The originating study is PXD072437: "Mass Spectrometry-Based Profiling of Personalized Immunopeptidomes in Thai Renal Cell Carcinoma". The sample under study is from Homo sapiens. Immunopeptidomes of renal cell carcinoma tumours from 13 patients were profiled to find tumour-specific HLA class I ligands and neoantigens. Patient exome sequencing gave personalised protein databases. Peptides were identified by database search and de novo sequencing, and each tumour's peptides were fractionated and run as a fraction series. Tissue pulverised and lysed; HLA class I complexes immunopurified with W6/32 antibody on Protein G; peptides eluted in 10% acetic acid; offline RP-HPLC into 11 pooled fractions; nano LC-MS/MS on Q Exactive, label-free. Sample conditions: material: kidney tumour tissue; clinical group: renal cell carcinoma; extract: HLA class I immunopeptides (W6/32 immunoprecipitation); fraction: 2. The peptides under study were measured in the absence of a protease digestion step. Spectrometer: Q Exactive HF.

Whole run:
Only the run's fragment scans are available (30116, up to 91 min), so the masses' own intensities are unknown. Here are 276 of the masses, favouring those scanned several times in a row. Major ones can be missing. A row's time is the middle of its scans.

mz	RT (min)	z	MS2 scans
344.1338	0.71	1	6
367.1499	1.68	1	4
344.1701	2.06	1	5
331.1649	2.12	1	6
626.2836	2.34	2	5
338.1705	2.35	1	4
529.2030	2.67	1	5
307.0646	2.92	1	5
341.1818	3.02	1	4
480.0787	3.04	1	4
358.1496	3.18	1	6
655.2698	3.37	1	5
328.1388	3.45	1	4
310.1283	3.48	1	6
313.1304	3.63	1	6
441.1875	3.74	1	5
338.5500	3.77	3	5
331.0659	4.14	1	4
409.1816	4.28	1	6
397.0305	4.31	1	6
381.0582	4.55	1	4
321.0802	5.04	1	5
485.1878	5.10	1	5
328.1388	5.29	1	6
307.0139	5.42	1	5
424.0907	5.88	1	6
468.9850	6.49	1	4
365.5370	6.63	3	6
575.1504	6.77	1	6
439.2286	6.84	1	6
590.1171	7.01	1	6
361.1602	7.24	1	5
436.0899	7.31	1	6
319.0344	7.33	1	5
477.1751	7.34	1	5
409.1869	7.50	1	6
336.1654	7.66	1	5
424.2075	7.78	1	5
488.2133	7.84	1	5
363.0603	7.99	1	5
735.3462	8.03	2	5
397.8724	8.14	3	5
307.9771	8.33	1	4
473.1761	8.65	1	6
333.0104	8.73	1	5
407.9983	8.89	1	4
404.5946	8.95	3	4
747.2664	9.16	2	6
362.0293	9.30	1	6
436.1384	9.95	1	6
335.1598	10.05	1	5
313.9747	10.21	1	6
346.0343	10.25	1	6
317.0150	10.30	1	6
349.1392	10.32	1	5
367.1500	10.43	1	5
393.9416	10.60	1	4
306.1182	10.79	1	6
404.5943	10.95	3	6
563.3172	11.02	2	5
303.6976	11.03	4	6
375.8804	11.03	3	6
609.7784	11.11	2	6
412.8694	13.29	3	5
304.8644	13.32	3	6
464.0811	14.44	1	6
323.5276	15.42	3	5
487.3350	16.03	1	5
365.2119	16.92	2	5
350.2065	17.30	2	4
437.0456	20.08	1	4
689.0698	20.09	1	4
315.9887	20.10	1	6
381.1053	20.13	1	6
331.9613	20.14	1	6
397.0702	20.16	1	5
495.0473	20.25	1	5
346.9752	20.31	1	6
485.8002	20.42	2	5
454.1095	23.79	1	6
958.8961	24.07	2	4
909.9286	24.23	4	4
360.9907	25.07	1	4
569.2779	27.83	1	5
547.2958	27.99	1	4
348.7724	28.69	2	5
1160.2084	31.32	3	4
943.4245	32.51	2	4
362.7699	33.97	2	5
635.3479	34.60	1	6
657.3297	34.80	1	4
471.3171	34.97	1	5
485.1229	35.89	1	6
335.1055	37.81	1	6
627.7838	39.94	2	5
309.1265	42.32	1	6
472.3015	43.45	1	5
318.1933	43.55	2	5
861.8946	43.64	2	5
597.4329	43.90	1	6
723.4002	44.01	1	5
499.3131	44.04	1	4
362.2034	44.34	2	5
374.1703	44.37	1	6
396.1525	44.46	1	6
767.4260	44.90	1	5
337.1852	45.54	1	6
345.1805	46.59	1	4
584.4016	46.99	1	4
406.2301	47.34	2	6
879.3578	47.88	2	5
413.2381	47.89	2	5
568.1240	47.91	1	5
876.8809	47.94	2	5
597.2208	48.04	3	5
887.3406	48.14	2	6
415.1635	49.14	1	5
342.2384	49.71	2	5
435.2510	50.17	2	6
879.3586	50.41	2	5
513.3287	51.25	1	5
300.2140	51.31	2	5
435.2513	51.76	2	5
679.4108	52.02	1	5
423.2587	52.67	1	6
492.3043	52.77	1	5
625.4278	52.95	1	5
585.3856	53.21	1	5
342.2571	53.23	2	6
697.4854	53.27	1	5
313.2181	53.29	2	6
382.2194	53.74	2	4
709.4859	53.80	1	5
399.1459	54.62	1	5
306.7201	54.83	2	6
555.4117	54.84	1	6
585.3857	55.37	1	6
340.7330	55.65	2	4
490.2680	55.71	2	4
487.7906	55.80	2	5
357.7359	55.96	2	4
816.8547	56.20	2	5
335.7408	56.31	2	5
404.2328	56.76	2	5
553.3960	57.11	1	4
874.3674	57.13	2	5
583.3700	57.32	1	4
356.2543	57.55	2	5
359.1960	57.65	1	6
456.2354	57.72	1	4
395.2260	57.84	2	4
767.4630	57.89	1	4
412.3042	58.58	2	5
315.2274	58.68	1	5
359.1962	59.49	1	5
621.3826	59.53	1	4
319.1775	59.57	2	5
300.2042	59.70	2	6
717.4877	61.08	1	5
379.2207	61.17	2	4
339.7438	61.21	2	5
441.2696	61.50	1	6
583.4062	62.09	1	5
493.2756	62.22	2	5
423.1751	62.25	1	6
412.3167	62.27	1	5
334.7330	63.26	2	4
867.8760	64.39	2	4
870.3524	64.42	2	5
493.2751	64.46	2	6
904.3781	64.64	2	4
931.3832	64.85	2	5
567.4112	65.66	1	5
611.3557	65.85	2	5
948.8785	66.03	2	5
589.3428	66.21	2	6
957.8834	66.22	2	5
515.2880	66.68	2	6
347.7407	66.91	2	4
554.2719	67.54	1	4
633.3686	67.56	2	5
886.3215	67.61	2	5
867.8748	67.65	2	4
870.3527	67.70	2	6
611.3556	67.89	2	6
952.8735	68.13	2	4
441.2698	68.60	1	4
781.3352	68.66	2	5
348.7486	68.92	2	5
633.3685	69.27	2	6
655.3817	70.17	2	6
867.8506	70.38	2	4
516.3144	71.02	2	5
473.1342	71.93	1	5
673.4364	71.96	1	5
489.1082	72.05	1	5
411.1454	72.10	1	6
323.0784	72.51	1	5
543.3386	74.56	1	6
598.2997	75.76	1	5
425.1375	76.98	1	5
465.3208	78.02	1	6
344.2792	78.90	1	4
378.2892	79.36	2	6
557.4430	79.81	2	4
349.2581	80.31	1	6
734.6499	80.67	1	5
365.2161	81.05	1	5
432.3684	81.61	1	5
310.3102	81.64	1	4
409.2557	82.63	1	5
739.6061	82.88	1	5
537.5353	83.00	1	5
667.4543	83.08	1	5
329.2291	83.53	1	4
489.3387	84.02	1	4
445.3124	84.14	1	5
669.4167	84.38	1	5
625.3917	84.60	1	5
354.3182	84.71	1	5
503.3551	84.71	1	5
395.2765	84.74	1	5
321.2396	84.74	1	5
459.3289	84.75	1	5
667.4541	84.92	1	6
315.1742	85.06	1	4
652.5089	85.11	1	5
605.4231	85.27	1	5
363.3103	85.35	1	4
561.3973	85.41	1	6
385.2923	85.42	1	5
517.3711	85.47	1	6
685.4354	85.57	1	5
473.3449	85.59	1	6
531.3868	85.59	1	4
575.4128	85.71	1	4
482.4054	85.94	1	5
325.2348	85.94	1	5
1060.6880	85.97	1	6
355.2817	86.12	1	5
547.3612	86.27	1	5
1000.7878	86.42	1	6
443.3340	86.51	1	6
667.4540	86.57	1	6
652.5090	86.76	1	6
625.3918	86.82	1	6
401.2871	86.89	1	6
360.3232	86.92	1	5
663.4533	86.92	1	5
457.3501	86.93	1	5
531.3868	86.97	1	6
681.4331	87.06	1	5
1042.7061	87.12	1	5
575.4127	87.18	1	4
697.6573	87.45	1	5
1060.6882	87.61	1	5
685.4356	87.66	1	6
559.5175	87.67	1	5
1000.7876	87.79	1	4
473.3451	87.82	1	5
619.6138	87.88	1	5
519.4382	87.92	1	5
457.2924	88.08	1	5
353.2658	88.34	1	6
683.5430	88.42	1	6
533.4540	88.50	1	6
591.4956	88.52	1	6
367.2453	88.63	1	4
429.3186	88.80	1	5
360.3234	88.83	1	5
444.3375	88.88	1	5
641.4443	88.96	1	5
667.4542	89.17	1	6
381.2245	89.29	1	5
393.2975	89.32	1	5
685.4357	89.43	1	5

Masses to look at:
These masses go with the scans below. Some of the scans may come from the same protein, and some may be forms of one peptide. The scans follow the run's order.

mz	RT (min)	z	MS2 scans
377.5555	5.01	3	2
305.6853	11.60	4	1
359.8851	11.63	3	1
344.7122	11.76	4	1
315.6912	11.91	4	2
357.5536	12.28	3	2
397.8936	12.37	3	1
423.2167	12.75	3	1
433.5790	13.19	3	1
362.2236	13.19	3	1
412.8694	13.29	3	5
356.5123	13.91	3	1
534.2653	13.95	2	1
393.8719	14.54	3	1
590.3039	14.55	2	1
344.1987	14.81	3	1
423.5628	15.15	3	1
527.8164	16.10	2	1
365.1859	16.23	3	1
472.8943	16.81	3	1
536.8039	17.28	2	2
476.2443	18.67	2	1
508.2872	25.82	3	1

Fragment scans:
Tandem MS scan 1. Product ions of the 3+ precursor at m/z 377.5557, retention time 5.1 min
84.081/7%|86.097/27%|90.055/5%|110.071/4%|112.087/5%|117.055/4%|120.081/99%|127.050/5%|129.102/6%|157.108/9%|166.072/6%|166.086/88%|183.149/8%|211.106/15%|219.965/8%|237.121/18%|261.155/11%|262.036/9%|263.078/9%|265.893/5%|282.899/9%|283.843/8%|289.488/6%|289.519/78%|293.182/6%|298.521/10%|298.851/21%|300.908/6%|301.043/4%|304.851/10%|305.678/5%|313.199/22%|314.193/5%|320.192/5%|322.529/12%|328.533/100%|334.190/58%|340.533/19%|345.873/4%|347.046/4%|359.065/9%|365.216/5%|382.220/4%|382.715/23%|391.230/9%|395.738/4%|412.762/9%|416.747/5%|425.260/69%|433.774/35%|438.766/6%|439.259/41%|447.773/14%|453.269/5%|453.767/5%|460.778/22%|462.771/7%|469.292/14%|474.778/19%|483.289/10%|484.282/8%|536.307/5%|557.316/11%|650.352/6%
Peptide call: RRASRGPIAF
ID confidence: 98%
Annotated peaks: y1 166.086 | y2 237.121 | b2 2+ 157.108 | b5 2+ 314.193 | b7 2+ 391.230 | b8 2+ 447.773 | b9 2+ 483.289 | b4-H2O 453.269 | b5-NH3 2+ 305.678 | b6-NH3 2+ 334.190 | b7-H2O 2+ 382.220 | b7-NH3 2+ 382.715 | b8-H2O 2+ 438.766 | b8-NH3 2+ 439.259 | b9-NH3 2+ 474.778 | imm(L/I) 86.097 | imm(R-NH3) 112.087 | imm(F) 120.081

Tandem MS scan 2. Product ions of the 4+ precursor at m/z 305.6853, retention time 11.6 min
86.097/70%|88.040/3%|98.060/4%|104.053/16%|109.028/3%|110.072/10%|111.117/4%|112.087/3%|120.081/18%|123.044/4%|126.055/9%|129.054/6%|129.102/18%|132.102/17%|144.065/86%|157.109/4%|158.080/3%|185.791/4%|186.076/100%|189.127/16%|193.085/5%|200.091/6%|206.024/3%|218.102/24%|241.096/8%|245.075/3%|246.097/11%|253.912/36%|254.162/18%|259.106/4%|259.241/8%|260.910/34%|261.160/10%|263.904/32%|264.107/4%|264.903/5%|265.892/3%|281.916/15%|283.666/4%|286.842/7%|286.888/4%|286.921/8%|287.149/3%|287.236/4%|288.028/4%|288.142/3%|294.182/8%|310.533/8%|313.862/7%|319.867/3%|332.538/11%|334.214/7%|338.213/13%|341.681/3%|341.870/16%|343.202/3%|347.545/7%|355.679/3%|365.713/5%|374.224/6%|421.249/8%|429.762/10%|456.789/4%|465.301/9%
Peptide call: RRRNFKVMI
ID confidence: 95%
Annotated peaks: y1 132.102 | b2 2+ 157.109 | b5 2+ 365.713 | b6 2+ 429.762 | b6 3+ 286.842 | b7 3+ 319.867 | b4-NH3 2+ 283.666 | b6-NH3 2+ 421.249 | imm(L/I) 86.097 | imm(M) 104.053 | imm(R-NH3) 112.087 | imm(F) 120.081

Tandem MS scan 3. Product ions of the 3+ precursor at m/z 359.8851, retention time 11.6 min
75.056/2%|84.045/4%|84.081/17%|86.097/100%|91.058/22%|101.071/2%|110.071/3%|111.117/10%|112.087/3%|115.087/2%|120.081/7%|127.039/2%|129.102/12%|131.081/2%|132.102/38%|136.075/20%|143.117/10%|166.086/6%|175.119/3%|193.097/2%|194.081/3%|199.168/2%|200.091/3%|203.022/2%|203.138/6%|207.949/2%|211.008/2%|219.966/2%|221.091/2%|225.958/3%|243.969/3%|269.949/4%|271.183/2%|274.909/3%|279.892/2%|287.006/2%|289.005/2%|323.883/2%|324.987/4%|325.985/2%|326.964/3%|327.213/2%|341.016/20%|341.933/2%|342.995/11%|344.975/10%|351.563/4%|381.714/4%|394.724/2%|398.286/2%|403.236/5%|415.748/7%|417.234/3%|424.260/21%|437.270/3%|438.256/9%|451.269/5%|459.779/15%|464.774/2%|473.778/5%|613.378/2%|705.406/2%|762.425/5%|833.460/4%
Peptide call: KRKEYGIAL
ID confidence: 98%
Annotated peaks: y1 132.102 | y2 203.138 | b5 705.406 | b6 762.425 | b6 2+ 381.714 | b7 2+ 438.256 | b8 2+ 473.778 | b8-H2O 2+ 464.774 | internal YG-CO 193.097 | internal YG 221.091 | imm(E-H2O) 84.045 | imm(K-NH3) 84.081 | imm(L/I) 86.097 | imm(R-NH3) 112.087 | imm(Y) 136.075

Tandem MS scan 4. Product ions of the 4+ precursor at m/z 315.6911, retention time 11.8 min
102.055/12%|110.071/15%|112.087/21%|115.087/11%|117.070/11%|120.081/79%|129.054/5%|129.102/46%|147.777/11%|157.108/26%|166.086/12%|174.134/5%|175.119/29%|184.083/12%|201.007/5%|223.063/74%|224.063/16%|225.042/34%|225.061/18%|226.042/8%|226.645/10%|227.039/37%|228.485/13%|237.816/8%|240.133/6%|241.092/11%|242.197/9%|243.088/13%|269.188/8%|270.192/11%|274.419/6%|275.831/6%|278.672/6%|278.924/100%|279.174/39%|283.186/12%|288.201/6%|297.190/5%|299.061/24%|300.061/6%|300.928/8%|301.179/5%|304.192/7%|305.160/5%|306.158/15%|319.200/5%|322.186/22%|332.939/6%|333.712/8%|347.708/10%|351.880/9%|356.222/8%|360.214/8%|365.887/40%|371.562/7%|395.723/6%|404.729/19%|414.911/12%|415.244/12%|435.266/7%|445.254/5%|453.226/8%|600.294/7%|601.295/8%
Peptide call: RRRLENIRF
ID confidence: 90%
Annotated peaks: y1 166.086 | y2 322.186 | y3 435.266 | b2 2+ 157.108 | b5 2+ 356.222 | b5 3+ 237.816 | b6 3+ 275.831 | y2-NH3 305.160 | b3-NH3 2+ 226.645 | b4-NH3 2+ 283.186 | b5-NH3 2+ 347.708 | b6-NH3 2+ 404.729 | imm(E) 102.055 | imm(R-NH3) 112.087 | imm(F) 120.081

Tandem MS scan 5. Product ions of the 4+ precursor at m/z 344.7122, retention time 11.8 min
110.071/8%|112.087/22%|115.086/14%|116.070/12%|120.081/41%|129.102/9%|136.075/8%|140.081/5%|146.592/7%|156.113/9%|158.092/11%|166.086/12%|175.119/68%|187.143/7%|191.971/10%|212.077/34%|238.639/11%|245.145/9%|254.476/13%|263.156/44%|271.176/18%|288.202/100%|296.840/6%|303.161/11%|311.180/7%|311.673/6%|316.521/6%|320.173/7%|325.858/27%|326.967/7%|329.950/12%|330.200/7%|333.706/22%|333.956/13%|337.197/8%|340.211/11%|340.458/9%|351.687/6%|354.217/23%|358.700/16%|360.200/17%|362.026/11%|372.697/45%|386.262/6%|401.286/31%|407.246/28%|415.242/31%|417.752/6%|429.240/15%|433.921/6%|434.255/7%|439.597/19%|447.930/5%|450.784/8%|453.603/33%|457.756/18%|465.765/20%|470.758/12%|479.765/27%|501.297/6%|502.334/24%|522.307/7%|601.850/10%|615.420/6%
Peptide call: RYRERITILR
ID confidence: 99%
Annotated peaks: y1 175.119 | y2 288.202 | y3 401.286 | y4 502.334 | y5 615.420 | y6 2+ 386.262 | y7 2+ 450.784 | y9 3+ 407.246 | b2 320.173 | b3 2+ 238.639 | b4 2+ 303.161 | b5 3+ 254.476 | y1-NH3 158.092 | y2-NH3 271.176 | y9-NH3 2+ 601.850 | b5-NH3 2+ 372.697 | b6-NH3 2+ 429.240 | b7-NH3 2+ 479.765 | prec-H2O 4+ 340.211 | prec-NH3 4+ 340.458 | imm(R-NH3) 112.087 | imm(Y) 136.075

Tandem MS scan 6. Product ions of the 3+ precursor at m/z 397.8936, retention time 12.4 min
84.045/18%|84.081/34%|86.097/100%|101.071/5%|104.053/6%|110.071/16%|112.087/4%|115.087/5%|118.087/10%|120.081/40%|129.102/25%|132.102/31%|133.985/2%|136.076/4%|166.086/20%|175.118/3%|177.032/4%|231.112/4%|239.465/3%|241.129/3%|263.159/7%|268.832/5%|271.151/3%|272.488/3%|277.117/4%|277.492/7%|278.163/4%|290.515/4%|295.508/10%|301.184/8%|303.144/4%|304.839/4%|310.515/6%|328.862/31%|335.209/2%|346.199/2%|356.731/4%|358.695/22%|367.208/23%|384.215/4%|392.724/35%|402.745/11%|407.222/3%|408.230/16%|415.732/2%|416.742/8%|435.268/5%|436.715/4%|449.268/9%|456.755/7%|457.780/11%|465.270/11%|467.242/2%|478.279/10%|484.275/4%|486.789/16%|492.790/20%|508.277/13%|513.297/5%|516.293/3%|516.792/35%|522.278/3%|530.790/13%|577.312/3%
Peptide call: KRYERVPMI
ID confidence: 99%
Annotated peaks: y1 132.102 | b4 577.312 | b5 2+ 367.208 | b6 2+ 416.742 | b7 2+ 465.270 | b8 2+ 530.790 | b5-NH3 2+ 358.695 | b6-NH3 2+ 408.230 | b7-NH3 2+ 456.755 | b8-NH3 2+ 522.278 | imm(E-H2O) 84.045 | imm(K-NH3) 84.081 | imm(L/I) 86.097 | imm(M) 104.053 | imm(R-NH3) 112.087 | imm(Y) 136.076

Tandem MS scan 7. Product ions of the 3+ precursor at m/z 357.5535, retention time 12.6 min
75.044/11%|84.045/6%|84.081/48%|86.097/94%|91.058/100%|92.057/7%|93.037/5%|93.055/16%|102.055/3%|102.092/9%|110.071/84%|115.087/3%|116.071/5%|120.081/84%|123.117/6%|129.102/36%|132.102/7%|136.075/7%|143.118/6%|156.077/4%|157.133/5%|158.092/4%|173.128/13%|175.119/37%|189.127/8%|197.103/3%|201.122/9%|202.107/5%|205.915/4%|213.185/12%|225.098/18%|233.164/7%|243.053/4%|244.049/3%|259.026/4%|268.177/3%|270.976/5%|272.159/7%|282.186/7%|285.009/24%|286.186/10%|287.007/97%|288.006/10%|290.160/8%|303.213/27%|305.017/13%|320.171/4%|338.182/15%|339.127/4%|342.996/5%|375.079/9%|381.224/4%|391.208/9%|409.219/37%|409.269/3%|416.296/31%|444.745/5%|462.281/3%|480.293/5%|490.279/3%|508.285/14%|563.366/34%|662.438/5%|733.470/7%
Peptide call: HSLAVFIKR
ID confidence: 99%
Annotated peaks: y1 175.119 | y2 303.213 | y3 416.296 | y4 563.366 | y4 2+ 282.186 | y5 662.438 | y6 733.470 | b2 225.098 | b3 338.182 | b4 409.219 | b5 508.285 | y1-NH3 158.092 | y2-NH3 286.186 | b3-H2O 320.171 | b4-H2O 391.208 | b5-H2O 490.279 | a2 197.103 | a4 381.224 | a5 480.293 | internal SL-CO 173.128 | internal SL 201.122 | internal SLA 272.159 | imm(K-NH3) 84.081 | imm(L/I) 86.097 | imm(H) 110.071 | imm(F) 120.081

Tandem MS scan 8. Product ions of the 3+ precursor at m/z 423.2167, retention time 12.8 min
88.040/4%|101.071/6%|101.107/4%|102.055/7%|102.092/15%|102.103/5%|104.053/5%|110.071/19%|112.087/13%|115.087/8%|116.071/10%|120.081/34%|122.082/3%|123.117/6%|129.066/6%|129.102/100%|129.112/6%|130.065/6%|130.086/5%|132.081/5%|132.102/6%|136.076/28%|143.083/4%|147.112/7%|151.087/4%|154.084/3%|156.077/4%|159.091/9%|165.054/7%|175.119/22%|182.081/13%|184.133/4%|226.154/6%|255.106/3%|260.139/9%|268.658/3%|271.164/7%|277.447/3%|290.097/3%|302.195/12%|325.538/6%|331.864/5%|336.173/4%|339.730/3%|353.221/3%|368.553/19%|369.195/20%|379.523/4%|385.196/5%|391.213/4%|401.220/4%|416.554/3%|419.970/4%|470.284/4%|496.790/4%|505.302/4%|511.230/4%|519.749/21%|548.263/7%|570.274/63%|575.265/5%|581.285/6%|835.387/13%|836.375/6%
Peptide call: KTWDRFQMR
ID confidence: 99%
Annotated peaks: y1 175.119 | y4 581.285 | y5 2+ 369.195 | y7 2+ 519.749 | y8 2+ 570.274 | y6-NH3 835.387 | a1 101.107 | imm(D) 88.040 | imm(Q) 101.071 | imm(M) 104.053 | imm(R-NH3) 112.087 | imm(F) 120.081 | imm(R) 129.112 | imm(W) 159.091

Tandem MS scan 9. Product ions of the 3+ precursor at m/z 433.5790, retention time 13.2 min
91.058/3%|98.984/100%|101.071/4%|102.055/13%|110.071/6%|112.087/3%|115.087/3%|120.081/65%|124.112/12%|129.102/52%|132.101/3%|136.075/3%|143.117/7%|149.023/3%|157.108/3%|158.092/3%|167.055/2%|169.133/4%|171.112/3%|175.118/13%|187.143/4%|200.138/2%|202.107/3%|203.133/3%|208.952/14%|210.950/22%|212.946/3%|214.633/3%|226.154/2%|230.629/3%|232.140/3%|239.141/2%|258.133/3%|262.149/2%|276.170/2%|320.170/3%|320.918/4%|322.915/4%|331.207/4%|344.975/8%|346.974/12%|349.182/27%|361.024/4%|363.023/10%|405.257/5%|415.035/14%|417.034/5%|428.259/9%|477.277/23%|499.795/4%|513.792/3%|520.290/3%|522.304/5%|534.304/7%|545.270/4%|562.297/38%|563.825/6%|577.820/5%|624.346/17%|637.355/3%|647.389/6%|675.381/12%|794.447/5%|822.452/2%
Peptide call: RYIEIFKSSR
ID confidence: 99%
Annotated peaks: y1 175.118 | y2 262.149 | y3 349.182 | y4 477.277 | y4 2+ 239.141 | y5 624.346 | b2 320.170 | b4 562.297 | b5 675.381 | b6 822.452 | y1-H2O 157.108 | y1-NH3 158.092 | y4-NH3 2+ 230.629 | b4-NH3 545.270 | a3 405.257 | a4 534.304 | a5 647.389 | imm(E) 102.055 | imm(R-NH3) 112.087 | imm(F) 120.081 | imm(Y) 136.075

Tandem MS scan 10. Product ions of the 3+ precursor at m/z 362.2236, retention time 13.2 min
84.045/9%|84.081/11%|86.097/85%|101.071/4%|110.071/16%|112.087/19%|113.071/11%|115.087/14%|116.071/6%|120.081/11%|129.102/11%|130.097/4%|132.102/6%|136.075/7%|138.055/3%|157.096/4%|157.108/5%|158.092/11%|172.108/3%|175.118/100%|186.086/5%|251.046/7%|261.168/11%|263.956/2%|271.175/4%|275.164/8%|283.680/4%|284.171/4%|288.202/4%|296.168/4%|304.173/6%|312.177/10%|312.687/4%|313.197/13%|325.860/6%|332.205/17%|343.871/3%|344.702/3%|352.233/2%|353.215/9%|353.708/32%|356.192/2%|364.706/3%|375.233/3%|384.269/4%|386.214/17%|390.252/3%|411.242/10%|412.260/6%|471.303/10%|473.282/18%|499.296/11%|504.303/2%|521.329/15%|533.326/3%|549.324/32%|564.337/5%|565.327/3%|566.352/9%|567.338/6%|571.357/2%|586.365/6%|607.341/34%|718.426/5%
Peptide call: RTQLLGQLR
ID confidence: 99%
Annotated peaks: y1 175.118 | y2 288.202 | y4 473.282 | y5 586.365 | b3 386.214 | b4 499.296 | y1-H2O 157.108 | y1-NH3 158.092 | y2-NH3 271.175 | a4 471.303 | imm(Q-NH3) 84.045 | imm(L/I) 86.097 | imm(Q) 101.071 | imm(R-NH3) 112.087

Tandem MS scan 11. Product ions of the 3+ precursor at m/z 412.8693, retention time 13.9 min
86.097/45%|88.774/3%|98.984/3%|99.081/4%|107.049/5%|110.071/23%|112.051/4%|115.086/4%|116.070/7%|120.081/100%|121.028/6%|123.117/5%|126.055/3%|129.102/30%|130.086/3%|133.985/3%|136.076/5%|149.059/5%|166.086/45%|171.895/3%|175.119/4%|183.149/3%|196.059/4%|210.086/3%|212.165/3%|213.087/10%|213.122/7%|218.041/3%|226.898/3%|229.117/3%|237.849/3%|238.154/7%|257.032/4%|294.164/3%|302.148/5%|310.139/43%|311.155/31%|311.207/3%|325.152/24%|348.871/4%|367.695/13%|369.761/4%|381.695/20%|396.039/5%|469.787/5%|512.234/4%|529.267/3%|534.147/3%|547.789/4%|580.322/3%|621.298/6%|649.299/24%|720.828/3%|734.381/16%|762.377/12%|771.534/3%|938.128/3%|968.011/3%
Peptide call: HRMSHLPPDF
ID confidence: 98%
Annotated peaks: y1 166.086 | b2 294.164 | b4 512.234 | b5 649.299 | b5 2+ 325.152 | b6 762.377 | b6 2+ 381.695 | a5 621.298 | a6 734.381 | internal PD 213.087 | internal PPD 310.139 | imm(L/I) 86.097 | imm(H) 110.071 | imm(F) 120.081

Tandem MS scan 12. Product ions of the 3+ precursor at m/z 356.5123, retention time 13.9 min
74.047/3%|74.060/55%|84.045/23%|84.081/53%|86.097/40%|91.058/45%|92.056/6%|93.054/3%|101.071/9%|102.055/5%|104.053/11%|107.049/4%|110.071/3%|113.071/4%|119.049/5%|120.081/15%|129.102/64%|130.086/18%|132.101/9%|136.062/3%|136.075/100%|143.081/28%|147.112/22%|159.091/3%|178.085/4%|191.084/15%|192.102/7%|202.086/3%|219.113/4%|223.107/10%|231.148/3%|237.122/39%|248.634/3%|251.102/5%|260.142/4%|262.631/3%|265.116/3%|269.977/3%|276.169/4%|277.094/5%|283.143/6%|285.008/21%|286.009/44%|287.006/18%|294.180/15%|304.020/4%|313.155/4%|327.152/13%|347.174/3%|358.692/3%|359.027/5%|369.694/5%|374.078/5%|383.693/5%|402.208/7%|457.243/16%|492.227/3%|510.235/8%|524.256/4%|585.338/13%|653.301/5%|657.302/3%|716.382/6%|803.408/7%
Peptide call: TYSMKYFK
ID confidence: 99%
Annotated peaks: y1 147.112 | y1 2+ 74.060 | y2 294.180 | y3 457.243 | y4 585.338 | y5 716.382 | y5 2+ 358.692 | y6 803.408 | y6 2+ 402.208 | b2 265.116 | y1-H2O 129.102 | y1-NH3 130.086 | y2-H2O 276.169 | a2 237.122 | internal SMK 347.174 | internal YSMK 510.235 | imm(K-NH3) 84.081 | imm(M) 104.053 | imm(F) 120.081 | imm(Y) 136.075

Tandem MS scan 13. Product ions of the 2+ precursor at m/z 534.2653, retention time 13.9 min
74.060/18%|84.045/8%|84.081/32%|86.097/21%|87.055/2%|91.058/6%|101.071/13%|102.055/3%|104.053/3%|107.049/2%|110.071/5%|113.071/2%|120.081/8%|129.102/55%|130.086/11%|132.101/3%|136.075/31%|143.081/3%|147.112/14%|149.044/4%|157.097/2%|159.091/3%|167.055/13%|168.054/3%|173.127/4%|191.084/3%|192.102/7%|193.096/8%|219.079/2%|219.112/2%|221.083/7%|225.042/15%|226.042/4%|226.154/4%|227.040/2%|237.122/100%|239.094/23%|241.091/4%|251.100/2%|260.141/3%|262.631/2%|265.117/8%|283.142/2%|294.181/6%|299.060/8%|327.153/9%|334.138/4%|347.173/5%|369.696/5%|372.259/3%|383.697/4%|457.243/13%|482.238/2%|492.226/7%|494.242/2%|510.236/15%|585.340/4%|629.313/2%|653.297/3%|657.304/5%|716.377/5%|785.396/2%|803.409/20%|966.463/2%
Same neutral mass as scan 12, in a different charge state and at about the same time. Recurring here: that scan's b2, y1, y2, y3, y4, y5 and y6.
Peptide call: TYSMKYFK
ID confidence: 99%
Annotated peaks: y1 147.112 | y2 294.181 | y3 457.243 | y4 585.340 | y5 716.377 | y6 803.409 | y7 966.463 | b2 265.117 | y1-H2O 129.102 | y1-NH3 130.086 | y6-H2O 785.396 | b3-H2O 334.138 | a1 74.060 | a2 237.122 | internal SM-CO 191.084 | internal SM 219.079 | internal YS 251.100 | internal MK 260.141 | internal SMK 347.173 | internal YSMK 510.236 | imm(K-NH3) 84.081 | imm(M) 104.053 | imm(F) 120.081 | imm(Y) 136.075

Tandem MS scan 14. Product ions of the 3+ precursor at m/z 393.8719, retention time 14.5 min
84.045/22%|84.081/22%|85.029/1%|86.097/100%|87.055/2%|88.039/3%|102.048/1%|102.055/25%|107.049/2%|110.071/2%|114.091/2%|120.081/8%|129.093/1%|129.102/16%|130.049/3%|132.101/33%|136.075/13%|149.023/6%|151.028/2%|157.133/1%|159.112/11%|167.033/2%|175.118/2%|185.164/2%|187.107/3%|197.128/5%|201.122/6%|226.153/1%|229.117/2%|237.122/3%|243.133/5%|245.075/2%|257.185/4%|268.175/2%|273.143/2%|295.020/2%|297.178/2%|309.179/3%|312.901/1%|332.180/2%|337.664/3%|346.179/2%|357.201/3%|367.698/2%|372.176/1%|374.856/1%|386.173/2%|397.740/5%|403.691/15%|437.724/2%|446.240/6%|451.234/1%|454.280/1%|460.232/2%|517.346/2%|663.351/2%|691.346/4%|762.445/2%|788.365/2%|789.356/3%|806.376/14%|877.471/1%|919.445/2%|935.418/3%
Peptide call: KRYNEDLEL
ID confidence: 99%
Annotated peaks: y1 132.101 | b5 691.346 | b5 2+ 346.179 | b6 806.376 | b6 2+ 403.691 | b7 2+ 460.232 | y1-H2O 114.091 | y2-H2O 243.133 | b2-NH3 268.175 | b4-NH3 2+ 273.143 | b5-NH3 2+ 337.664 | b6-H2O 788.365 | b6-NH3 789.356 | a5 663.351 | internal DL-CO 201.122 | internal DL 229.117 | internal ED 245.075 | imm(E-H2O) 84.045 | imm(K-NH3) 84.081 | imm(L/I) 86.097 | imm(N) 87.055 | imm(D) 88.039 | imm(E) 102.055 | imm(Y) 136.075

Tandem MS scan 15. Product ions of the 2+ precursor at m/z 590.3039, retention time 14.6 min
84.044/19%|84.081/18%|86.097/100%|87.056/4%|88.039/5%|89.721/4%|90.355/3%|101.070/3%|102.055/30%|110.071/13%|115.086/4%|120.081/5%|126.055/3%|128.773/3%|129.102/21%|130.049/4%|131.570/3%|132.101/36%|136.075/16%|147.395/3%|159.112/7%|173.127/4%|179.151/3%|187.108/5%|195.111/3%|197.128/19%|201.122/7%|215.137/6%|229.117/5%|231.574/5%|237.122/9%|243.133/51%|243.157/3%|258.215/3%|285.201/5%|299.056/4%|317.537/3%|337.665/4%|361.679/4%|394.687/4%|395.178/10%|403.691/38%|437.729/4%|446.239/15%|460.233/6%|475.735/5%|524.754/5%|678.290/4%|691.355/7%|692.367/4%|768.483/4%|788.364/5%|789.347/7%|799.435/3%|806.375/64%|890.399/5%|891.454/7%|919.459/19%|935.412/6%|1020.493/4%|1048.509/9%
Same neutral mass as scan 14, at another charge and at about the same time. Shared peaks include scan 14's b5, b6, b6 2+, b7 2+ and y1.
Peptide call: KRYNEDLEL
ID confidence: 95%
Annotated peaks: y1 132.101 | b2 285.201 | b5 691.355 | b6 806.375 | b6 2+ 403.691 | b7 919.459 | b7 2+ 460.233 | b8 1048.509 | b8 2+ 524.754 | y2-H2O 243.133 | b5-NH3 2+ 337.665 | b6-H2O 788.364 | b6-NH3 789.347 | b6-H2O 2+ 394.687 | b6-NH3 2+ 395.178 | internal DL-CO 201.122 | internal DL 229.117 | imm(E-H2O) 84.044 | imm(K-NH3) 84.081 | imm(L/I) 86.097 | imm(N) 87.056 | imm(D) 88.039 | imm(E) 102.055 | imm(Y) 136.075

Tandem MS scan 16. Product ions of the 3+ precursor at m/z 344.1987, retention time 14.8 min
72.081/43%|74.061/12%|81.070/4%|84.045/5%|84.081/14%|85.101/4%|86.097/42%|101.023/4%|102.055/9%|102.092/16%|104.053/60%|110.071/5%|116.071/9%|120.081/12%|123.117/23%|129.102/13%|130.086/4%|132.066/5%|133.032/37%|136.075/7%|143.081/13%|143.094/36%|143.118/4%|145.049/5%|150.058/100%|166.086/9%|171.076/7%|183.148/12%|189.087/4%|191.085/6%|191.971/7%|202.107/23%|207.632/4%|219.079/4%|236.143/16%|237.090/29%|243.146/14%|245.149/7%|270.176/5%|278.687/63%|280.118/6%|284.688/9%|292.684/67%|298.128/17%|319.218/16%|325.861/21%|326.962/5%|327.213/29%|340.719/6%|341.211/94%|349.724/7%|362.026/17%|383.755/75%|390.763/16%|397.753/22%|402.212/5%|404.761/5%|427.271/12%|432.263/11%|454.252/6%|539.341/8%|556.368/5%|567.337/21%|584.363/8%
Peptide call: RRTGIPISM
ID confidence: 99%
Annotated peaks: y1 150.058 | y2 237.090 | b3 2+ 207.632 | b4 2+ 236.143 | b5 584.363 | b5 2+ 292.684 | b6 2+ 341.211 | b7 2+ 397.753 | y2-H2O 219.079 | b4-NH3 454.252 | b5-NH3 567.337 | b8-H2O 2+ 432.263 | a5 556.368 | imm(T) 74.061 | imm(L/I) 86.097 | imm(M) 104.053

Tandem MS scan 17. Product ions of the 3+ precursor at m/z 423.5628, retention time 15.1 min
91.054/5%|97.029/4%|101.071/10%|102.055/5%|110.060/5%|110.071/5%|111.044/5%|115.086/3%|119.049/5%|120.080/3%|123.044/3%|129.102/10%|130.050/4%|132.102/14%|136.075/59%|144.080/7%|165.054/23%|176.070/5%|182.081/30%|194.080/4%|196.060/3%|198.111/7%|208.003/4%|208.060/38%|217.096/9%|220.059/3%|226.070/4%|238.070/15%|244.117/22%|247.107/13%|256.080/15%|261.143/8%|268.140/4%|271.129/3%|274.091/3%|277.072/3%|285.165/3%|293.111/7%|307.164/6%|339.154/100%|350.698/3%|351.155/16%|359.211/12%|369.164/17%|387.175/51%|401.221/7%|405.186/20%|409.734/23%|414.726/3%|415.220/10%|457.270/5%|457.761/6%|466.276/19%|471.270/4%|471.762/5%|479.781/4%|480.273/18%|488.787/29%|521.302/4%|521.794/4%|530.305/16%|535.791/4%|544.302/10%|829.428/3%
Peptide call: QRYIRELQY
ID confidence: 90%
Annotated peaks: y1 182.081 | b2 285.165 | b5 2+ 359.211 | b7 2+ 480.273 | b8 2+ 544.302 | y2-NH3 293.111 | b2-NH3 268.140 | b5-NH3 2+ 350.698 | b6-NH3 829.428 | b6-H2O 2+ 414.726 | b6-NH3 2+ 415.220 | b7-H2O 2+ 471.270 | b7-NH3 2+ 471.762 | b8-NH3 2+ 535.791 | a1 101.071 | imm(E) 102.055 | imm(Y) 136.075

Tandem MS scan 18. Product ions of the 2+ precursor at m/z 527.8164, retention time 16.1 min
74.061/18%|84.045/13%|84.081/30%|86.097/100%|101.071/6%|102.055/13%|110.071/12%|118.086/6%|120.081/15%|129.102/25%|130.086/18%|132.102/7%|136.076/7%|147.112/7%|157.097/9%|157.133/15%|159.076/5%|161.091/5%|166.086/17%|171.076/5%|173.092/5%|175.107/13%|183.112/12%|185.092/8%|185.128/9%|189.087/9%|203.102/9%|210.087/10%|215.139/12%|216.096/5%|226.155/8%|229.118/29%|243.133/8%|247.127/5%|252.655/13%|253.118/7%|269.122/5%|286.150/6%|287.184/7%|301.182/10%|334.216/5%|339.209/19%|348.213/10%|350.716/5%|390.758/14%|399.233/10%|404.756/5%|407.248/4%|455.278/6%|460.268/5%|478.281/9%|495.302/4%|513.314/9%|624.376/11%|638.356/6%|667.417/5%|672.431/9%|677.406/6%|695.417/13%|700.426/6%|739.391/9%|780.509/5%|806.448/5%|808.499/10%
Peptide call: ERIPKALEV
ID confidence: 99%
Annotated peaks: y1 118.086 | y2 247.127 | b2 286.150 | b3 399.233 | b5 624.376 | b6 695.417 | b6 2+ 348.213 | b7 808.499 | b7 2+ 404.756 | y2-H2O 229.118 | b2-NH3 269.122 | b4-H2O 478.281 | b6-H2O 677.406 | b6-H2O 2+ 339.209 | b8-H2O 2+ 460.268 | a1 102.055 | a6 667.417 | a7 780.509 | imm(E-H2O) 84.045 | imm(K-NH3) 84.081 | imm(L/I) 86.097

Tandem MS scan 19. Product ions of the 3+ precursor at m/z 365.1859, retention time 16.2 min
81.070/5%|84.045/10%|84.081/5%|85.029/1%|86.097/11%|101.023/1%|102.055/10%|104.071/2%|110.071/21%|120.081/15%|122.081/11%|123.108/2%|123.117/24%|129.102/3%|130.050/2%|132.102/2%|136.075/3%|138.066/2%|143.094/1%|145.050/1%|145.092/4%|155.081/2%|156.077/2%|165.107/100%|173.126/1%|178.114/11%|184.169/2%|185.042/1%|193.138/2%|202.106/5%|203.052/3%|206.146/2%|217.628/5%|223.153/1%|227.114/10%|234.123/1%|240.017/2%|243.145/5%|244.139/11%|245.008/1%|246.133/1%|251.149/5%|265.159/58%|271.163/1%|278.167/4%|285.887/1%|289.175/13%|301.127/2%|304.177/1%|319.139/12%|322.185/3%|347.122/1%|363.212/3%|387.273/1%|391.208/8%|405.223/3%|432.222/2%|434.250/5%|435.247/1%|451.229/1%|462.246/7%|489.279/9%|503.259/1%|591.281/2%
Peptide call: SRFAEALHY
ID confidence: 99%
Annotated peaks: y2 319.139 | y3 432.222 | y4 503.259 | b2 244.139 | b3 391.208 | b4 462.246 | b5 591.281 | y2-H2O 301.127 | b2-NH3 227.114 | a3 363.212 | a4 434.250 | internal ALH 322.185 | internal EALH 451.229 | imm(E-H2O) 84.045 | imm(L/I) 86.097 | imm(E) 102.055 | imm(H) 110.071 | imm(F) 120.081 | imm(Y) 136.075

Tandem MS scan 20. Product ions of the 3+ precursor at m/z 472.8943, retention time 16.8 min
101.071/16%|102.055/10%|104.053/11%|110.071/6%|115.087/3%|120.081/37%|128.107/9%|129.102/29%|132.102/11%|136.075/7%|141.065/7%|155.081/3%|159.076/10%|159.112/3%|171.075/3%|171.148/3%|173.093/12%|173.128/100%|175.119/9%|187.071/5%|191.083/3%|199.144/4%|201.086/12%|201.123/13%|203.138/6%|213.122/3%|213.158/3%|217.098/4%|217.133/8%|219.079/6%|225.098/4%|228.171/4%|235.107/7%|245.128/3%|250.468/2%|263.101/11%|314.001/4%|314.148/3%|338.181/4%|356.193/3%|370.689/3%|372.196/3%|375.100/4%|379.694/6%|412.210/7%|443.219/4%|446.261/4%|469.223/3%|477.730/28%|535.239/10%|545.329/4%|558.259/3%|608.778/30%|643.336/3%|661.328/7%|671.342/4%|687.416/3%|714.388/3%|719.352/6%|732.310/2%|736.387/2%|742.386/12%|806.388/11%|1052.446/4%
Peptide call: TVFDMSGQGRYR
ID confidence: 99%
Annotated peaks: y1 175.119 | y2 338.181 | y6 736.387 | y7 2+ 412.210 | y8 2+ 477.730 | y9 2+ 535.239 | y10 2+ 608.778 | b2 201.123 | y6-NH3 719.352 | y7-NH3 806.388 | y8-NH3 2+ 469.223 | y9-NH3 1052.446 | a2 173.128 | internal MS-CO 191.083 | internal MS 219.079 | internal FD-CO 235.107 | internal FD 263.101 | imm(Q) 101.071 | imm(M) 104.053 | imm(F) 120.081 | imm(Y) 136.075

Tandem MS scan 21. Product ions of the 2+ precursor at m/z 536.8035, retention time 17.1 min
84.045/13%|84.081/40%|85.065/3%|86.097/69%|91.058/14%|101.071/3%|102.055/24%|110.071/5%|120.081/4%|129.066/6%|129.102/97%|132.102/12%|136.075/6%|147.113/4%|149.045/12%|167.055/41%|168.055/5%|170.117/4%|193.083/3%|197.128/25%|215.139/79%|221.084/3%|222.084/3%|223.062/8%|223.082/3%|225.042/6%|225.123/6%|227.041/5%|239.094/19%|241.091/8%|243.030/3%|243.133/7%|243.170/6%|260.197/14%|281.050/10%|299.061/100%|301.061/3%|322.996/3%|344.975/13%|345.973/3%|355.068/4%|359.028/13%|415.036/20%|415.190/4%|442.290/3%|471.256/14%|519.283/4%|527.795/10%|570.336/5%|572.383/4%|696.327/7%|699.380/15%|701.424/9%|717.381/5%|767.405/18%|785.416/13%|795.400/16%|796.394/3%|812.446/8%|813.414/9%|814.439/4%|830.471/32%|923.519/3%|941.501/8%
Peptide call: EIEERGVKL
ID confidence: 98%
Annotated peaks: y1 132.102 | y2 260.197 | y5 572.383 | y6 701.424 | y7 830.471 | b2 243.133 | b7 813.414 | b8 941.501 | b8 2+ 471.256 | y2-NH3 243.170 | b2-H2O 225.123 | b6-H2O 696.327 | b7-H2O 795.400 | b7-NH3 796.394 | a1 102.055 | a2 215.139 | a7 785.416 | prec-H2O 2+ 527.795 | internal EER 415.190 | imm(E-H2O) 84.045 | imm(K-NH3) 84.081 | imm(L/I) 86.097

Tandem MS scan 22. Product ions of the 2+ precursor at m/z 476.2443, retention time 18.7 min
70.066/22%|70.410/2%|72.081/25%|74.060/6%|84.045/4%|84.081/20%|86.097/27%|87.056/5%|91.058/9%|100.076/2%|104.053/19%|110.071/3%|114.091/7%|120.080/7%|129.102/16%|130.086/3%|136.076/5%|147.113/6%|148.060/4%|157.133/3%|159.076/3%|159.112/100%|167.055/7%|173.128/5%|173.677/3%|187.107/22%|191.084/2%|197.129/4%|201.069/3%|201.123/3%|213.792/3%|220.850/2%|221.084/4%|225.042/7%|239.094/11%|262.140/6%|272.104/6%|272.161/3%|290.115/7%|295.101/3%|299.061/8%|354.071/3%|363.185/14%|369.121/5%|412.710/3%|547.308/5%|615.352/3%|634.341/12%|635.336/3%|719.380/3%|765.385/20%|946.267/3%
Peptide call: SVMSALTDK
ID confidence: 99%
Annotated peaks: y1 147.113 | y2 262.140 | y3 363.185 | y5 547.308 | y6 634.341 | y7 765.385 | b2 187.107 | y1-H2O 129.102 | y1-NH3 130.086 | a2 159.112 | internal SA 159.076 | internal MSA-H2O 272.104 | internal SAL 272.161 | internal MSA 290.115 | imm(V) 72.081 | imm(T) 74.060 | imm(K-NH3) 84.081 | imm(L/I) 86.097 | imm(M) 104.053

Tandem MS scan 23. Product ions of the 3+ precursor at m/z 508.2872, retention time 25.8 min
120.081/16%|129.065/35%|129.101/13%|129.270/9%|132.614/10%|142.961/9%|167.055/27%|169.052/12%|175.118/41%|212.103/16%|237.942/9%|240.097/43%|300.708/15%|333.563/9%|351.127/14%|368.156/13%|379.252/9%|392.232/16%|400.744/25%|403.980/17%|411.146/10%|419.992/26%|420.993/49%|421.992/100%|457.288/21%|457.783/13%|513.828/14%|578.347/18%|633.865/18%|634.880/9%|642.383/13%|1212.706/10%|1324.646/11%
Peptide call: [Gln->pyro-Glu]-QQQELIAELRRR
ID confidence: 98%
Annotated peaks: y1 175.118 | y4 2+ 300.708 | y6 2+ 400.744 | y7 2+ 457.288 | y8 2+ 513.828 | y9 2+ 578.347 | y10 2+ 642.383 | b2 240.097 | b3 368.156 | y6-NH3 2+ 392.232 | y10-NH3 2+ 633.865 | b3-NH3 351.127 | a2 212.103

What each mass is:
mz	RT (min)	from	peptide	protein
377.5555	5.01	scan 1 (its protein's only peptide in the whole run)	RRASRGPIAF	MAGED2 (rests on one peptide)
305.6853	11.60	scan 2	RRRNFKVMI	CAVIN1
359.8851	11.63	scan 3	KRKEYGIAL	NUB1
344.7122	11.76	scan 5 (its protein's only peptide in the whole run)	RYRERITILR	PPP2CA (rests on one peptide)
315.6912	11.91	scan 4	RRRLENIRF	NUB1
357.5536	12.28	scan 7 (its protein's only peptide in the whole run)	HSLAVFIKR	DOCK9 (rests on one peptide)
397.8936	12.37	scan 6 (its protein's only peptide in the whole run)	KRYERVPMI	RAP2B (rests on one peptide)
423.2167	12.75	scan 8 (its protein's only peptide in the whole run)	KTWDRFQMR	RPS20 (rests on one peptide)
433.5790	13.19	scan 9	RYIEIFKSSR	HNRNPH1 (or a close relative)
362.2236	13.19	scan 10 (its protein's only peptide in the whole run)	RTQLLGQLR	YTHDC2 (rests on one peptide)
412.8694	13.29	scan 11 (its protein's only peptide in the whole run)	HRMSHLPPDF	VPS28 (rests on one peptide)
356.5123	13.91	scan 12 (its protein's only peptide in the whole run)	TYSMKYFK	VCAN (rests on one peptide)
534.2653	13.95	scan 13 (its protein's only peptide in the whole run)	TYSMKYFK	VCAN (rests on one peptide)
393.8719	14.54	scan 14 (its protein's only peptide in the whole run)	KRYNEDLEL	PSMA2 (rests on one peptide)
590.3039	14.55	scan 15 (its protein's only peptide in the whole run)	KRYNEDLEL	PSMA2 (rests on one peptide)
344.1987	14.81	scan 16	RRTGIPISM	FBXO21
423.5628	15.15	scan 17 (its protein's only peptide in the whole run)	QRYIRELQY	VASH1 (rests on one peptide)
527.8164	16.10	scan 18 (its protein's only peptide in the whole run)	ERIPKALEV	SREBF2 (rests on one peptide)
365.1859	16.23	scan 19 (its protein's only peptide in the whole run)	SRFAEALHY	TMTC2 (rests on one peptide)
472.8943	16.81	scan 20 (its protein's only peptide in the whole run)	TVFDMSGQGRYR	ARL6 (rests on one peptide)
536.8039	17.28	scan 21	EIEERGVKL	SEPTIN2
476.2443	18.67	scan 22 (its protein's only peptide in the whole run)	SVMSALTDK	PLAAT3 (rests on one peptide)
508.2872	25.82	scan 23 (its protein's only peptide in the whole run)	[Gln->pyro-Glu]-QQQELIAELRRR	FMNL3 (or a close relative) (rests on one peptide)

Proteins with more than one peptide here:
- Scans 3 and 4: 2 peptides of NEDD8 ultimate buster 1 (NUB1, Q9Y5A7). These scans cover residues 248-256 and 430-438 of its 615 residues.